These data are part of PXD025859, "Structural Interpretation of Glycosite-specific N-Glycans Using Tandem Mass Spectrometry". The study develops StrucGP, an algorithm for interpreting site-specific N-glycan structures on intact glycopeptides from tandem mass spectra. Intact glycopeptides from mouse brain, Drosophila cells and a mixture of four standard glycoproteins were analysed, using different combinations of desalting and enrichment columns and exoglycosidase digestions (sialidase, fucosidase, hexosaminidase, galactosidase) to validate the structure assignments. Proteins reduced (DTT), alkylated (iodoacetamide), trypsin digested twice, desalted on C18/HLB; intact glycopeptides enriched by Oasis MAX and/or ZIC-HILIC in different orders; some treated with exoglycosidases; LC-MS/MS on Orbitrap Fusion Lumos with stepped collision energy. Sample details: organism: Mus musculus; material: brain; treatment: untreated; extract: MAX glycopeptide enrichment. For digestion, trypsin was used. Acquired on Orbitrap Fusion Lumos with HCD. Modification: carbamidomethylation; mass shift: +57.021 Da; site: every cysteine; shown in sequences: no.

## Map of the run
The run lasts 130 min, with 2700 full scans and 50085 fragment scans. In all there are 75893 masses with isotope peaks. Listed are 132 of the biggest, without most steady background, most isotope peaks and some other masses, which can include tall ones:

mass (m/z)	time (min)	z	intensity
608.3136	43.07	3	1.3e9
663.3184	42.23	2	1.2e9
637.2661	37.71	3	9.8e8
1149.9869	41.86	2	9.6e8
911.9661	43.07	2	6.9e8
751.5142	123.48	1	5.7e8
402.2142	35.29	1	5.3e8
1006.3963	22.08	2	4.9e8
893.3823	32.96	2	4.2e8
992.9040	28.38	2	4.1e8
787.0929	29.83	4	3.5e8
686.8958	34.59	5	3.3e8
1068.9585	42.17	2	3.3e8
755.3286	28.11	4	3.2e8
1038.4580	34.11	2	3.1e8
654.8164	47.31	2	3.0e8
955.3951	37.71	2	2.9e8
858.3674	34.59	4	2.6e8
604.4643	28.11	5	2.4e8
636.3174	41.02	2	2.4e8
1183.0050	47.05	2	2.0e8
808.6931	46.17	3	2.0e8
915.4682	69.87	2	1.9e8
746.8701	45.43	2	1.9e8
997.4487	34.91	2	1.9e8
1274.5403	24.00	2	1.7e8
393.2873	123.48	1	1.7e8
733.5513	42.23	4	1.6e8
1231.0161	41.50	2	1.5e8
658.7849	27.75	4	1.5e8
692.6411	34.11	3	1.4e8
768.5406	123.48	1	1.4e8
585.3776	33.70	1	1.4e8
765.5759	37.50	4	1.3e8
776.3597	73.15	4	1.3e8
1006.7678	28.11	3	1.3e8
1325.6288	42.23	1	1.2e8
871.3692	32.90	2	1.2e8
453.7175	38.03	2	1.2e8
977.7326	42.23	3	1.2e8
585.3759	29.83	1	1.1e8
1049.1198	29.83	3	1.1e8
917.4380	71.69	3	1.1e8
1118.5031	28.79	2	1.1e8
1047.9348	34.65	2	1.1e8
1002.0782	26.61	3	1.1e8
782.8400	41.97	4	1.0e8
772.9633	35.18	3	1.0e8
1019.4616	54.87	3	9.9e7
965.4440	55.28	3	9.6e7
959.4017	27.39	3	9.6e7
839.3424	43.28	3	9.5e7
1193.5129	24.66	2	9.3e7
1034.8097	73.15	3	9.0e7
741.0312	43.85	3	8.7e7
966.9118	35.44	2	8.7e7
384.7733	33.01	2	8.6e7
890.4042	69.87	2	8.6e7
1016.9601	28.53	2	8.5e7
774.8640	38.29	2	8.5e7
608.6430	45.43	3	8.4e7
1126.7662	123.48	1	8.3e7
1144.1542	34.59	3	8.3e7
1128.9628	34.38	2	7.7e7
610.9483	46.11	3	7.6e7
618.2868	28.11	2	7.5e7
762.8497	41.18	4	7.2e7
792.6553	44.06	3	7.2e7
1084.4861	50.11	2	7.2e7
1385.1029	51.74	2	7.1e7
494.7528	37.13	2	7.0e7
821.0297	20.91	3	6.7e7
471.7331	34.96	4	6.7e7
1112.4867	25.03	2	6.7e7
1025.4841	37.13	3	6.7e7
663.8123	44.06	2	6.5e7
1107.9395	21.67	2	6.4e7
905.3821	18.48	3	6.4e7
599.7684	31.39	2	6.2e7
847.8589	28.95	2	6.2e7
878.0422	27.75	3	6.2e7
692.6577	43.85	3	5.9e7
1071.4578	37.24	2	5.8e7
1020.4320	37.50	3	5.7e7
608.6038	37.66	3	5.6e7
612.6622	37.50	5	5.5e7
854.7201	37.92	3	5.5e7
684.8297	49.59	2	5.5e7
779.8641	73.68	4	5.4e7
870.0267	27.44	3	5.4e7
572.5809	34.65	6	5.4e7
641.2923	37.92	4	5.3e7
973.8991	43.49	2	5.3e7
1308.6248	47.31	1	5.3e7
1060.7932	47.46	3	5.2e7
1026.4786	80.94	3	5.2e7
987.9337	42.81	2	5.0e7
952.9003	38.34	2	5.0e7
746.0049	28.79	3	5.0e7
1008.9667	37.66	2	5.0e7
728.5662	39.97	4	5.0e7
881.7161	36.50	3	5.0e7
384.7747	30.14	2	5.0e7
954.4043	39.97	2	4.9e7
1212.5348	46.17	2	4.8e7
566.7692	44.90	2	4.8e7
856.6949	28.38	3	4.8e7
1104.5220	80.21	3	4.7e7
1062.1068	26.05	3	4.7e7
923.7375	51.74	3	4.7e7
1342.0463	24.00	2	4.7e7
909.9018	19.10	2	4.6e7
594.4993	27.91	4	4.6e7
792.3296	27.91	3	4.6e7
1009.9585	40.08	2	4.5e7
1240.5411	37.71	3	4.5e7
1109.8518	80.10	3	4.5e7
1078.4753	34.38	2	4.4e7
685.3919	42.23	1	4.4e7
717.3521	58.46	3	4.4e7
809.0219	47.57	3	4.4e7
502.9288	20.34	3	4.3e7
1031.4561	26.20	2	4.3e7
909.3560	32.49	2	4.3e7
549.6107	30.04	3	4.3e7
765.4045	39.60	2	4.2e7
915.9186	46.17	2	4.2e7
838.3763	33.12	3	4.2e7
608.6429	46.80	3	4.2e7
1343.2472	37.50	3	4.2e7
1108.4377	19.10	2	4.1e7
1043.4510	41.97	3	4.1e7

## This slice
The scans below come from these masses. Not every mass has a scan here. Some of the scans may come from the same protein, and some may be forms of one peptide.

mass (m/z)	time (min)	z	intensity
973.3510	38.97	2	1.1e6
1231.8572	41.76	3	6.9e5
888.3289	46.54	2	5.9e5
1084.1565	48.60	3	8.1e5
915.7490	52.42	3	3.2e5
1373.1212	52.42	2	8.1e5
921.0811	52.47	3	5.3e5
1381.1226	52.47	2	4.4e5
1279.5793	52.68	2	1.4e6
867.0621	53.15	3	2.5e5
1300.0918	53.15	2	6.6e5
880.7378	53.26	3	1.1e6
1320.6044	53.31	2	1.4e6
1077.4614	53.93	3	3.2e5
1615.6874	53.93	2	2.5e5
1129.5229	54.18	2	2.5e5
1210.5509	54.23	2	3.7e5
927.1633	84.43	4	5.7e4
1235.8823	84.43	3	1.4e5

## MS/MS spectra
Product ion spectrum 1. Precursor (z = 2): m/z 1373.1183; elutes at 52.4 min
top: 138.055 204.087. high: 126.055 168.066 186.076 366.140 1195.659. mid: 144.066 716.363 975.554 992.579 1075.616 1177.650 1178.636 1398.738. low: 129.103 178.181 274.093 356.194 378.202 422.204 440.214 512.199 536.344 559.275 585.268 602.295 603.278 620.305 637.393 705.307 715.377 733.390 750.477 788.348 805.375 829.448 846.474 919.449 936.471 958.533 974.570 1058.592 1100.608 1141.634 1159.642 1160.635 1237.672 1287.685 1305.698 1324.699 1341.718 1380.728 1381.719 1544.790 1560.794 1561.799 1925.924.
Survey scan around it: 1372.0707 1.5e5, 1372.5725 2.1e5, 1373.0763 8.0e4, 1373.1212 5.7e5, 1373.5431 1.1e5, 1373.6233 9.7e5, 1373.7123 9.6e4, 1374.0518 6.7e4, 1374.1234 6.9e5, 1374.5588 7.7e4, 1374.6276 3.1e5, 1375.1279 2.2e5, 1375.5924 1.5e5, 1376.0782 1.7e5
What each peak is: 536.344 -> y4, 637.393 -> y5 +T, 750.477 -> y6 +I, 356.194 -> b3 +QNI, 620.305 -> b5 +TY, 733.390 -> b6 +L, 846.474 -> b7 +L, 129.103 -> y1-H2O, 440.214 -> b4-NH3, 602.295 -> b5-H2O, 603.278 -> b5-NH3, 715.377 -> b6-H2O, 716.363 -> b6-NH3, 829.448 -> b7-NH3, 138.055 -> HexNAc fragment oxonium, 144.066 -> HexNAc fragment oxonium, 168.066 -> HexNAc-2H2O oxonium, 186.076 -> HexNAc-H2O oxonium, 204.087 -> HexNAc oxonium, 366.140 -> HexHexNAc oxonium, 512.199 -> HexHexNAcFuc oxonium, 992.579 -> Y0, 1195.659 -> Y1, 1341.718 -> Y1+Fuc, 1398.738 -> Y2, 1544.790 -> Y2+Fuc, 1560.794 -> Y3, 378.202 -> internal ITY, 1561.799 -> Y3 iso1
Peptide: QNITYLLK carrying about 1753 Da of N-glycan of unsettled composition
How sure: 90%
Protein: Oligodendrocyte-myelin glycoprotein (Omg, Q63912)

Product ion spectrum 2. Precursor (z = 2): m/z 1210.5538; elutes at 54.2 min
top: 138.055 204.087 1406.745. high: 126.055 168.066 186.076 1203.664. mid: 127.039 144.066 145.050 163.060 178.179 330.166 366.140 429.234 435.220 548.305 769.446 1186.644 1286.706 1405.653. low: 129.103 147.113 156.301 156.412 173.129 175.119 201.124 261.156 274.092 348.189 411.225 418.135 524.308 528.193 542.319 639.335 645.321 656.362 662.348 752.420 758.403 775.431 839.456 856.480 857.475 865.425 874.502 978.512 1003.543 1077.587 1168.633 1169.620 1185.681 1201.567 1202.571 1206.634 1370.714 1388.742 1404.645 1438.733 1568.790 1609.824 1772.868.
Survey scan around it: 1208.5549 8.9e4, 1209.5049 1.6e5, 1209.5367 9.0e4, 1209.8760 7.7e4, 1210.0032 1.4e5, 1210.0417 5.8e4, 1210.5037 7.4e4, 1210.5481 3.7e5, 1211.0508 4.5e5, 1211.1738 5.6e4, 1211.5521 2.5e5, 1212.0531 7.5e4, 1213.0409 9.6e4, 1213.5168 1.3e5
What each peak is: 147.113 -> y1 +K, 261.156 -> y2 +N, 348.189 -> y3 +S, 435.220 -> y4 +S, 548.305 -> y5 +L, 662.348 -> y6 +N, 775.431 -> y7 +L, 874.502 -> y8 +V, 1003.543 -> y9 +E, 201.124 -> b2 +SL, 330.166 -> b3 +E, 429.234 -> b4 +V, 542.319 -> b5 +L, 656.362 -> b6 +N, 769.446 -> b7 +L, 856.480 -> b8 +S, 129.103 -> y1-H2O, 645.321 -> y6-NH3, 758.403 -> y7-NH3, 857.475 -> y8-NH3, 411.225 -> b4-H2O, 524.308 -> b5-H2O, 639.335 -> b6-NH3, 752.420 -> b7-NH3, 839.456 -> b8-NH3, 173.129 -> a2, 138.055 -> HexNAc fragment oxonium, 144.066 -> HexNAc fragment oxonium, 168.066 -> HexNAc-2H2O oxonium, 186.076 -> HexNAc-H2O oxonium, 204.087 -> HexNAc oxonium, 366.140 -> HexHexNAc oxonium, 528.193 -> Hex2HexNAc oxonium, 1203.664 -> Y0, 1406.745 -> Y1, 1609.824 -> Y2
Peptide: SLEVLNLSSNK, glycosylated (about 1216 Da of glycan, composition uncertain)
How sure: 90%
Protein: Oligodendrocyte-myelin glycoprotein (Omg, Q63912)

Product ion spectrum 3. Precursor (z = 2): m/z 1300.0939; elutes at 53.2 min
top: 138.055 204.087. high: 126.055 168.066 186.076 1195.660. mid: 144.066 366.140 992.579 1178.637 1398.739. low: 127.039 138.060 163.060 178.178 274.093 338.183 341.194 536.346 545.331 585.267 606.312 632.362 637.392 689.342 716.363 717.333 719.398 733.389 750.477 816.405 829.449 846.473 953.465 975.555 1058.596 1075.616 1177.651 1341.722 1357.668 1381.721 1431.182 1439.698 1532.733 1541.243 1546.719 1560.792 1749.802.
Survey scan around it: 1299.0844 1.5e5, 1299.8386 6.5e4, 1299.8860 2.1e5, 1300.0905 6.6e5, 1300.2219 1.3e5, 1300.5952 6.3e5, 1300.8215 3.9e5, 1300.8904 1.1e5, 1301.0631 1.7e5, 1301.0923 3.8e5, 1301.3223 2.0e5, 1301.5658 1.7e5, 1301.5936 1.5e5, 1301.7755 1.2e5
What each peak is: 536.346 -> y4, 637.392 -> y5 +T, 750.477 -> y6 +I, 733.389 -> b6, 846.473 -> b7 +L, 338.183 -> b3-H2O, 716.363 -> b6-NH3, 829.449 -> b7-NH3, 138.055 -> HexNAc fragment oxonium, 144.066 -> HexNAc fragment oxonium, 168.066 -> HexNAc-2H2O oxonium, 186.076 -> HexNAc-H2O oxonium, 204.087 -> HexNAc oxonium, 366.140 -> HexHexNAc oxonium, 992.579 -> Y0, 1195.660 -> Y1, 1341.722 -> Y1+Fuc, 1398.739 -> Y2, 1560.792 -> Y3
Peptide: QN(+1606.59)ITYLLK
How sure: 90%
Protein: Oligodendrocyte-myelin glycoprotein (Omg, Q63912)

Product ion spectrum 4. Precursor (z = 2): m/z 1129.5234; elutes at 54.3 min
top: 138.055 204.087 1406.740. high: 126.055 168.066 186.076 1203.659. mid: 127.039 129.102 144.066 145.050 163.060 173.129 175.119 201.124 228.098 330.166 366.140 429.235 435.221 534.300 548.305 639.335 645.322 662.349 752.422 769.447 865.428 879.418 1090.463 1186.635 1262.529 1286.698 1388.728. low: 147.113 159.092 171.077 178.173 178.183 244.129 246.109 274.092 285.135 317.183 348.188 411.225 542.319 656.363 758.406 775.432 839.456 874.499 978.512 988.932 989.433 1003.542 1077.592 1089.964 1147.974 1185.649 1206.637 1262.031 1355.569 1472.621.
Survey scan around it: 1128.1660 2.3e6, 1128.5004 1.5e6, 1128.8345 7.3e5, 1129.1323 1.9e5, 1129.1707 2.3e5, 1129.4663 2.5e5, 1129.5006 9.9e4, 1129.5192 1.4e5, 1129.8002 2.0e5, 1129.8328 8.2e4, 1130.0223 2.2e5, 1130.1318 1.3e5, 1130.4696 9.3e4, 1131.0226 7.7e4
What each peak is: 147.113 -> y1 +K, 348.188 -> y3 +SN, 435.221 -> y4 +S, 548.305 -> y5 +L, 662.349 -> y6 +N, 775.432 -> y7 +L, 874.499 -> y8 +V, 1003.542 -> y9 +E, 201.124 -> b2 +SL, 330.166 -> b3 +E, 429.235 -> b4 +V, 542.319 -> b5 +L, 656.363 -> b6 +N, 769.447 -> b7 +L, 129.102 -> y1-H2O, 244.129 -> y2-NH3, 645.322 -> y6-NH3, 758.406 -> y7-NH3, 411.225 -> b4-H2O, 639.335 -> b6-NH3, 752.422 -> b7-NH3, 839.456 -> b8-NH3, 173.129 -> a2, 138.055 -> HexNAc fragment oxonium, 144.066 -> HexNAc fragment oxonium, 168.066 -> HexNAc-2H2O oxonium, 186.076 -> HexNAc-H2O oxonium, 204.087 -> HexNAc oxonium, 366.140 -> HexHexNAc oxonium, 1203.659 -> Y0, 1406.740 -> Y1
Peptide: SLEVLN(+1054.37)LSSNK
How sure: 90%
Protein: Oligodendrocyte-myelin glycoprotein (Omg, Q63912)

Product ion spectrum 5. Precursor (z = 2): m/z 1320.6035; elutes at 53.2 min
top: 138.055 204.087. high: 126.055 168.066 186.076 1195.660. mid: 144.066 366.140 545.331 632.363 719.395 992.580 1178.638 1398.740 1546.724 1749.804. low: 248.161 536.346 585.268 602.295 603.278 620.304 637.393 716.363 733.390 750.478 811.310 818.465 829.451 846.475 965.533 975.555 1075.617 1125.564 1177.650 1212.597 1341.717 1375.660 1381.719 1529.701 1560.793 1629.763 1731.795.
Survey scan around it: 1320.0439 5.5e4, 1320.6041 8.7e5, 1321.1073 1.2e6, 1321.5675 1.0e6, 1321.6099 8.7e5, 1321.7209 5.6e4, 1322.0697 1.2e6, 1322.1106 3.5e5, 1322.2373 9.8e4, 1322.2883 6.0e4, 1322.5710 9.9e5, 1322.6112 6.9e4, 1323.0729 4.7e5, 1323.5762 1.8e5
What each peak is: 536.346 -> y4, 637.393 -> y5 +T, 750.478 -> y6 +I, 620.304 -> b5, 733.390 -> b6 +L, 846.475 -> b7 +L, 602.295 -> b5-H2O, 603.278 -> b5-NH3, 716.363 -> b6-NH3, 829.451 -> b7-NH3, 138.055 -> HexNAc fragment oxonium, 144.066 -> HexNAc fragment oxonium, 168.066 -> HexNAc-2H2O oxonium, 186.076 -> HexNAc-H2O oxonium, 204.087 -> HexNAc oxonium, 366.140 -> HexHexNAc oxonium, 992.580 -> Y0, 1195.660 -> Y1, 1341.717 -> Y1+Fuc, 1398.740 -> Y2, 1560.793 -> Y3
Peptide: QN(+1647.61)ITYLLK
How sure: 90%
Protein: Oligodendrocyte-myelin glycoprotein (Omg, Q63912)

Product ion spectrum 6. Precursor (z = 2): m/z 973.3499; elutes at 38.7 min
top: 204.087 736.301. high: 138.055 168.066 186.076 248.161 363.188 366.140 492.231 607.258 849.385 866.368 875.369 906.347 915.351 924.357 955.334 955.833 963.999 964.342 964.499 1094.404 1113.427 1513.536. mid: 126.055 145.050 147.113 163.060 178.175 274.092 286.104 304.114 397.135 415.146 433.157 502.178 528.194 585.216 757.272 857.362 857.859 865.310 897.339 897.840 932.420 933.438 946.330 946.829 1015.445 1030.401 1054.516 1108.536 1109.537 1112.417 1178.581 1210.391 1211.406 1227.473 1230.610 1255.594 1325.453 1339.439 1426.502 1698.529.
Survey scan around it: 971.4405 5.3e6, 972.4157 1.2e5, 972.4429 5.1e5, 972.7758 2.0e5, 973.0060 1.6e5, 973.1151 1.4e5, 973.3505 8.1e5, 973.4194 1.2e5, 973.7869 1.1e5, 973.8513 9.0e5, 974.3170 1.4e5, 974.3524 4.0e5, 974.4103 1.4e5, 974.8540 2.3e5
What each peak is: 147.113 -> y1 +K, 248.161 -> y2 +T, 363.188 -> y3 +D, 492.231 -> y4 +E, 607.258 -> y5 +D, 736.301 -> y6 +E, 849.385 -> y7 +I, 1030.401 -> y8 +T(+79.97), 1211.406 -> y9 +T(+79.97), 1325.453 -> y10 +N, 1426.502 -> y11 +T, 1513.536 -> y12 +S, 757.272 -> y12++, 865.310 -> y14++ +SE, 304.114 -> b3 +ESS, 433.157 -> b4 +E, 1210.391 -> b10, 1339.439 -> b11 +E, 1698.529 -> b14 +DED, 932.420 -> y8-H3PO4, 1113.427 -> y9-H3PO4, 1227.473 -> y10-H3PO4, 286.104 -> b3-H2O, 415.146 -> b4-H2O, 502.178 -> b5-H2O, 1112.417 -> b10-H3PO4, 924.357 -> precursor-H3PO4++, 964.342 -> precursor-H2O++
Peptide: ESSESTNT(+79.97)T(+79.97)IEDEDTK
How sure: 99%
Protein: Calcium/calmodulin-dependent protein kinase type II subunit alpha (Camk2a, P11798)

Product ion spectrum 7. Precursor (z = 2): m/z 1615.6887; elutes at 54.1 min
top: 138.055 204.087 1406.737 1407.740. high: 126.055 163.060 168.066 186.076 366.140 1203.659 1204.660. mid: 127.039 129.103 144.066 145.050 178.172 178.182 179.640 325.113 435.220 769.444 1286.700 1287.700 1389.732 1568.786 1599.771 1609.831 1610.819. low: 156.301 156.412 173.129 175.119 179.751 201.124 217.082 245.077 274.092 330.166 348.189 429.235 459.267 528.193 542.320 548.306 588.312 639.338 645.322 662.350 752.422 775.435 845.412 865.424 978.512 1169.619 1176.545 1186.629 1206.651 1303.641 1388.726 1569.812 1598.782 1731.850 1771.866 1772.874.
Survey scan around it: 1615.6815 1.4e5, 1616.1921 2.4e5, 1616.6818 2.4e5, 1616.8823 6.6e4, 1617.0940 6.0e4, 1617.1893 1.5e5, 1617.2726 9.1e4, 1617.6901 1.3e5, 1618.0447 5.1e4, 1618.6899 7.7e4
What each peak is: 348.189 -> y3 +SNK, 435.220 -> y4 +S, 548.306 -> y5 +L, 662.350 -> y6 +N, 775.435 -> y7 +L, 201.124 -> b2 +SL, 330.166 -> b3 +E, 429.235 -> b4 +V, 542.320 -> b5 +L, 769.444 -> b7 +NL, 129.103 -> y1-H2O, 645.322 -> y6-NH3, 639.338 -> b6-NH3, 752.422 -> b7-NH3, 173.129 -> a2, 138.055 -> HexNAc fragment oxonium, 144.066 -> HexNAc fragment oxonium, 168.066 -> HexNAc-2H2O oxonium, 186.076 -> HexNAc-H2O oxonium, 204.087 -> HexNAc oxonium, 366.140 -> HexHexNAc oxonium, 528.193 -> Hex2HexNAc oxonium, 1203.659 -> Y0, 1406.737 -> Y1, 1609.831 -> Y2, 1771.866 -> Y3, 1204.660 -> Y0 iso1, 1407.740 -> Y1 iso1, 1772.874 -> Y3 iso1
Peptide: SLEVLNLSSNK plus an N-glycan near 2027 Da; its composition is open
How sure: 90%
Protein: Oligodendrocyte-myelin glycoprotein (Omg, Q63912)

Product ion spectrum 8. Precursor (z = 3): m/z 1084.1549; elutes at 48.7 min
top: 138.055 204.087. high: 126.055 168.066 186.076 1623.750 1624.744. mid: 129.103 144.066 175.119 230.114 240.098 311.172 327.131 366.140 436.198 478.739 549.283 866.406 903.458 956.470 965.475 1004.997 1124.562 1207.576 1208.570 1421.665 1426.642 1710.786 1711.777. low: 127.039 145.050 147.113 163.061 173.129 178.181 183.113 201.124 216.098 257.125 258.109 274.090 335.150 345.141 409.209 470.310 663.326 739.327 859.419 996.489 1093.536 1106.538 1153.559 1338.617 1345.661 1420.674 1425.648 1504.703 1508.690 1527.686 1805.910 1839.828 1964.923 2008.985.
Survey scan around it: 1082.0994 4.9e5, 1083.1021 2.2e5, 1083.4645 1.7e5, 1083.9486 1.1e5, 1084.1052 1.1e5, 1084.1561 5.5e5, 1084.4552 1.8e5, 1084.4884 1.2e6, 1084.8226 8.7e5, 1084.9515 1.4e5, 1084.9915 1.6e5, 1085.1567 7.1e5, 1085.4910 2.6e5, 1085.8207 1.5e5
What each peak is: no assignments
Peptide: no confident match

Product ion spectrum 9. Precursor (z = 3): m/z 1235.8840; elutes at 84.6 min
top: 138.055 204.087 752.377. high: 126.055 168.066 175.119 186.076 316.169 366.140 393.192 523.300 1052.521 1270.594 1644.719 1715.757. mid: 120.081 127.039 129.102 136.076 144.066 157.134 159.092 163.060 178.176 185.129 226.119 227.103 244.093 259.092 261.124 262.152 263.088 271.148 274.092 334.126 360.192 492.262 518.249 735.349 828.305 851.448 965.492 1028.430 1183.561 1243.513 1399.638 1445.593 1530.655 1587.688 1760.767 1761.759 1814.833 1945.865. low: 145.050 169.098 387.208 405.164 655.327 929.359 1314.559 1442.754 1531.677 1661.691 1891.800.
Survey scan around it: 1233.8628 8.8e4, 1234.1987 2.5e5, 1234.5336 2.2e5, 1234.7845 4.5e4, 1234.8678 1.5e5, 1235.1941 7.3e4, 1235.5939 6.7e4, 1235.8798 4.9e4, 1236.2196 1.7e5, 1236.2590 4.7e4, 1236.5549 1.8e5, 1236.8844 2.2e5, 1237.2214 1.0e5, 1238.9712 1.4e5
What each peak is: 175.119 -> y1 +R, 262.152 -> y2 +S, 393.192 -> y3 +M, 492.262 -> y4 +V, 655.327 -> y5 +Y, 752.377 -> y6 +P, 851.448 -> y7 +V, 965.492 -> y8 +N, 1052.521 -> y9 +S, 1183.561 -> y10 +M, 1270.594 -> y11 +S, 1399.638 -> y12 +E, 1587.688 -> y14 +GM, 1644.719 -> y15 +G, 1715.757 -> y16 +A, 1814.833 -> y17 +V, 1945.865 -> y18 +M, 185.129 -> b2 +AI, 316.169 -> b3 +M, 518.249 -> b5 +MA, 1661.691 -> b15, 1760.767 -> b16 +V, 1891.800 -> b17 +M, 735.349 -> y6-NH3, 157.134 -> a2, 244.093 -> internal QD, 261.124 -> internal PY, 263.088 -> internal MM, 334.126 -> internal MMA, 360.192 -> internal VPY, 405.164 -> internal LMC, 136.076 -> Imm-Y, 1761.759 -> b16 iso1
Peptide: AIMMASQSLMCGHQDVMVAGGMESMSNVPYVMSR
How sure: 99%
Protein: Acetyl-CoA acetyltransferase, mitochondrial (Acat1, Q8QZT1)

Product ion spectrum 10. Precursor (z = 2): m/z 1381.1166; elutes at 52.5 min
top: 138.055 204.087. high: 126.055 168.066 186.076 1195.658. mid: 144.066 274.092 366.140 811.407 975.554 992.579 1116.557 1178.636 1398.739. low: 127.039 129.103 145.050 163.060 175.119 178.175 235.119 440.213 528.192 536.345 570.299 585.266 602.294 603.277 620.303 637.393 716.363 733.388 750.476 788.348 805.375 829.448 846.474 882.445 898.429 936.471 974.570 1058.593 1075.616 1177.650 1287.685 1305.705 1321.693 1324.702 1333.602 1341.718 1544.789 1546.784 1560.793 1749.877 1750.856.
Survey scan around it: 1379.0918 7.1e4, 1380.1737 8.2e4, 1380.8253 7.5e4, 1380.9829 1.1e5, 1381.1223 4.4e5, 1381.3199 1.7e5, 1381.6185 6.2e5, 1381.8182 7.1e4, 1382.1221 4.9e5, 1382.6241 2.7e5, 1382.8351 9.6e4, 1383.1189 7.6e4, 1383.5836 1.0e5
What each peak is: 536.345 -> y4, 637.393 -> y5 +T, 750.476 -> y6 +I, 620.303 -> b5, 733.388 -> b6 +L, 846.474 -> b7 +L, 129.103 -> y1-H2O, 440.213 -> b4-NH3, 602.294 -> b5-H2O, 603.277 -> b5-NH3, 716.363 -> b6-NH3, 829.448 -> b7-NH3, 138.055 -> HexNAc fragment oxonium, 144.066 -> HexNAc fragment oxonium, 168.066 -> HexNAc-2H2O oxonium, 186.076 -> HexNAc-H2O oxonium, 204.087 -> HexNAc oxonium, 366.140 -> HexHexNAc oxonium, 528.192 -> Hex2HexNAc oxonium, 992.579 -> Y0, 1195.658 -> Y1, 1341.718 -> Y1+Fuc, 1398.739 -> Y2, 1544.789 -> Y2+Fuc, 1560.793 -> Y3
Peptide: QN(+1768.64)ITYLLK
How sure: 90%
Protein: Oligodendrocyte-myelin glycoprotein (Omg, Q63912)

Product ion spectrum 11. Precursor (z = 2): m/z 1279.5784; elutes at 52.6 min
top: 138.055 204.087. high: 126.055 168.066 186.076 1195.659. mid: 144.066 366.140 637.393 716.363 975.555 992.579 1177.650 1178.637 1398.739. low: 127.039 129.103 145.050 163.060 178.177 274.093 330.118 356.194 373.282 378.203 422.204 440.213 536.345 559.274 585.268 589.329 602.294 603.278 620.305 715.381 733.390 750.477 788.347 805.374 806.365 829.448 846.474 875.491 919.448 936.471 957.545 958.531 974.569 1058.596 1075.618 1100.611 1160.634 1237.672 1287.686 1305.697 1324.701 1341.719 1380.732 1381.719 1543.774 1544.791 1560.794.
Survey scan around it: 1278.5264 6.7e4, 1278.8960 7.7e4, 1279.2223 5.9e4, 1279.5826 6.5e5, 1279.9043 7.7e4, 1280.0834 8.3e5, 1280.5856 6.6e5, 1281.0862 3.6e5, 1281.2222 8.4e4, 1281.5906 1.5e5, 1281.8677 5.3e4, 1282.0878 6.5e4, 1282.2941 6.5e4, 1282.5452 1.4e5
What each peak is: 373.282 -> y3 +LLK, 536.345 -> y4 +Y, 637.393 -> y5 +T, 750.477 -> y6 +I, 356.194 -> b3 +QNI, 620.305 -> b5 +TY, 733.390 -> b6 +L, 846.474 -> b7 +L, 129.103 -> y1-H2O, 440.213 -> b4-NH3, 602.294 -> b5-H2O, 603.278 -> b5-NH3, 715.381 -> b6-H2O, 716.363 -> b6-NH3, 829.448 -> b7-NH3, 138.055 -> HexNAc fragment oxonium, 144.066 -> HexNAc fragment oxonium, 168.066 -> HexNAc-2H2O oxonium, 186.076 -> HexNAc-H2O oxonium, 204.087 -> HexNAc oxonium, 366.140 -> HexHexNAc oxonium, 992.579 -> Y0, 1195.659 -> Y1, 1341.719 -> Y1+Fuc, 1398.739 -> Y2, 1544.791 -> Y2+Fuc, 1560.794 -> Y3, 378.203 -> internal ITY
Peptide: QN(+1565.56)ITYLLK
How sure: 90%
Protein: Oligodendrocyte-myelin glycoprotein (Omg, Q63912)

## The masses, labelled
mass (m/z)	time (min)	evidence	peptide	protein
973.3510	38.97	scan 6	ESSESTNT(+79.97)T(+79.97)IEDEDTK	Camk2a
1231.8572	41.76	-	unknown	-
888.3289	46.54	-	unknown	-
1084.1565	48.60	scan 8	unknown	-
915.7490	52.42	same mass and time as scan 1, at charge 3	QNITYLLK plus an N-glycan near 1753 Da; its composition is open	Omg
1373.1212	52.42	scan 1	QNITYLLK carrying about 1753 Da of N-glycan of unsettled composition	Omg
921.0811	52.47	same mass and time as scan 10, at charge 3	QN(+1768.64)ITYLLK	Omg
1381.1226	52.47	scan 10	QN(+1768.64)ITYLLK	Omg
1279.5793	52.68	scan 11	QN(+1565.56)ITYLLK	Omg
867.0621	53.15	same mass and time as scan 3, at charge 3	QN(+1606.59)ITYLLK	Omg
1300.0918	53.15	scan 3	QN(+1606.59)ITYLLK	Omg
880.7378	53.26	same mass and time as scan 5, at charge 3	QN(+1647.61)ITYLLK	Omg
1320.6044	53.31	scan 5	QN(+1647.61)ITYLLK	Omg
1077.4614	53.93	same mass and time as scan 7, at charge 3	SLEVLNLSSNK plus an N-glycan near 2027 Da; its composition is open	Omg
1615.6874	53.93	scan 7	SLEVLNLSSNK plus an N-glycan near 2027 Da; its composition is open	Omg
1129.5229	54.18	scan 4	SLEVLN(+1054.37)LSSNK	Omg
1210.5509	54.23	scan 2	SLEVLNLSSNK plus an N-glycan near 1216 Da; its composition is open	Omg
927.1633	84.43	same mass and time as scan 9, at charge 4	AIMMASQSLMCGHQDVMVAGGMESMSNVPYVMSR	Acat1
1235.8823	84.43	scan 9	AIMMASQSLMCGHQDVMVAGGMESMSNVPYVMSR	Acat1

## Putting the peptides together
- Scans 1, 2, 3, 4, 5, 7, 10 and 11: 2 peptides of Oligodendrocyte-myelin glycoprotein (Omg, Q63912). These scans cover residues 147-157 and 233-240 of its 440 residues.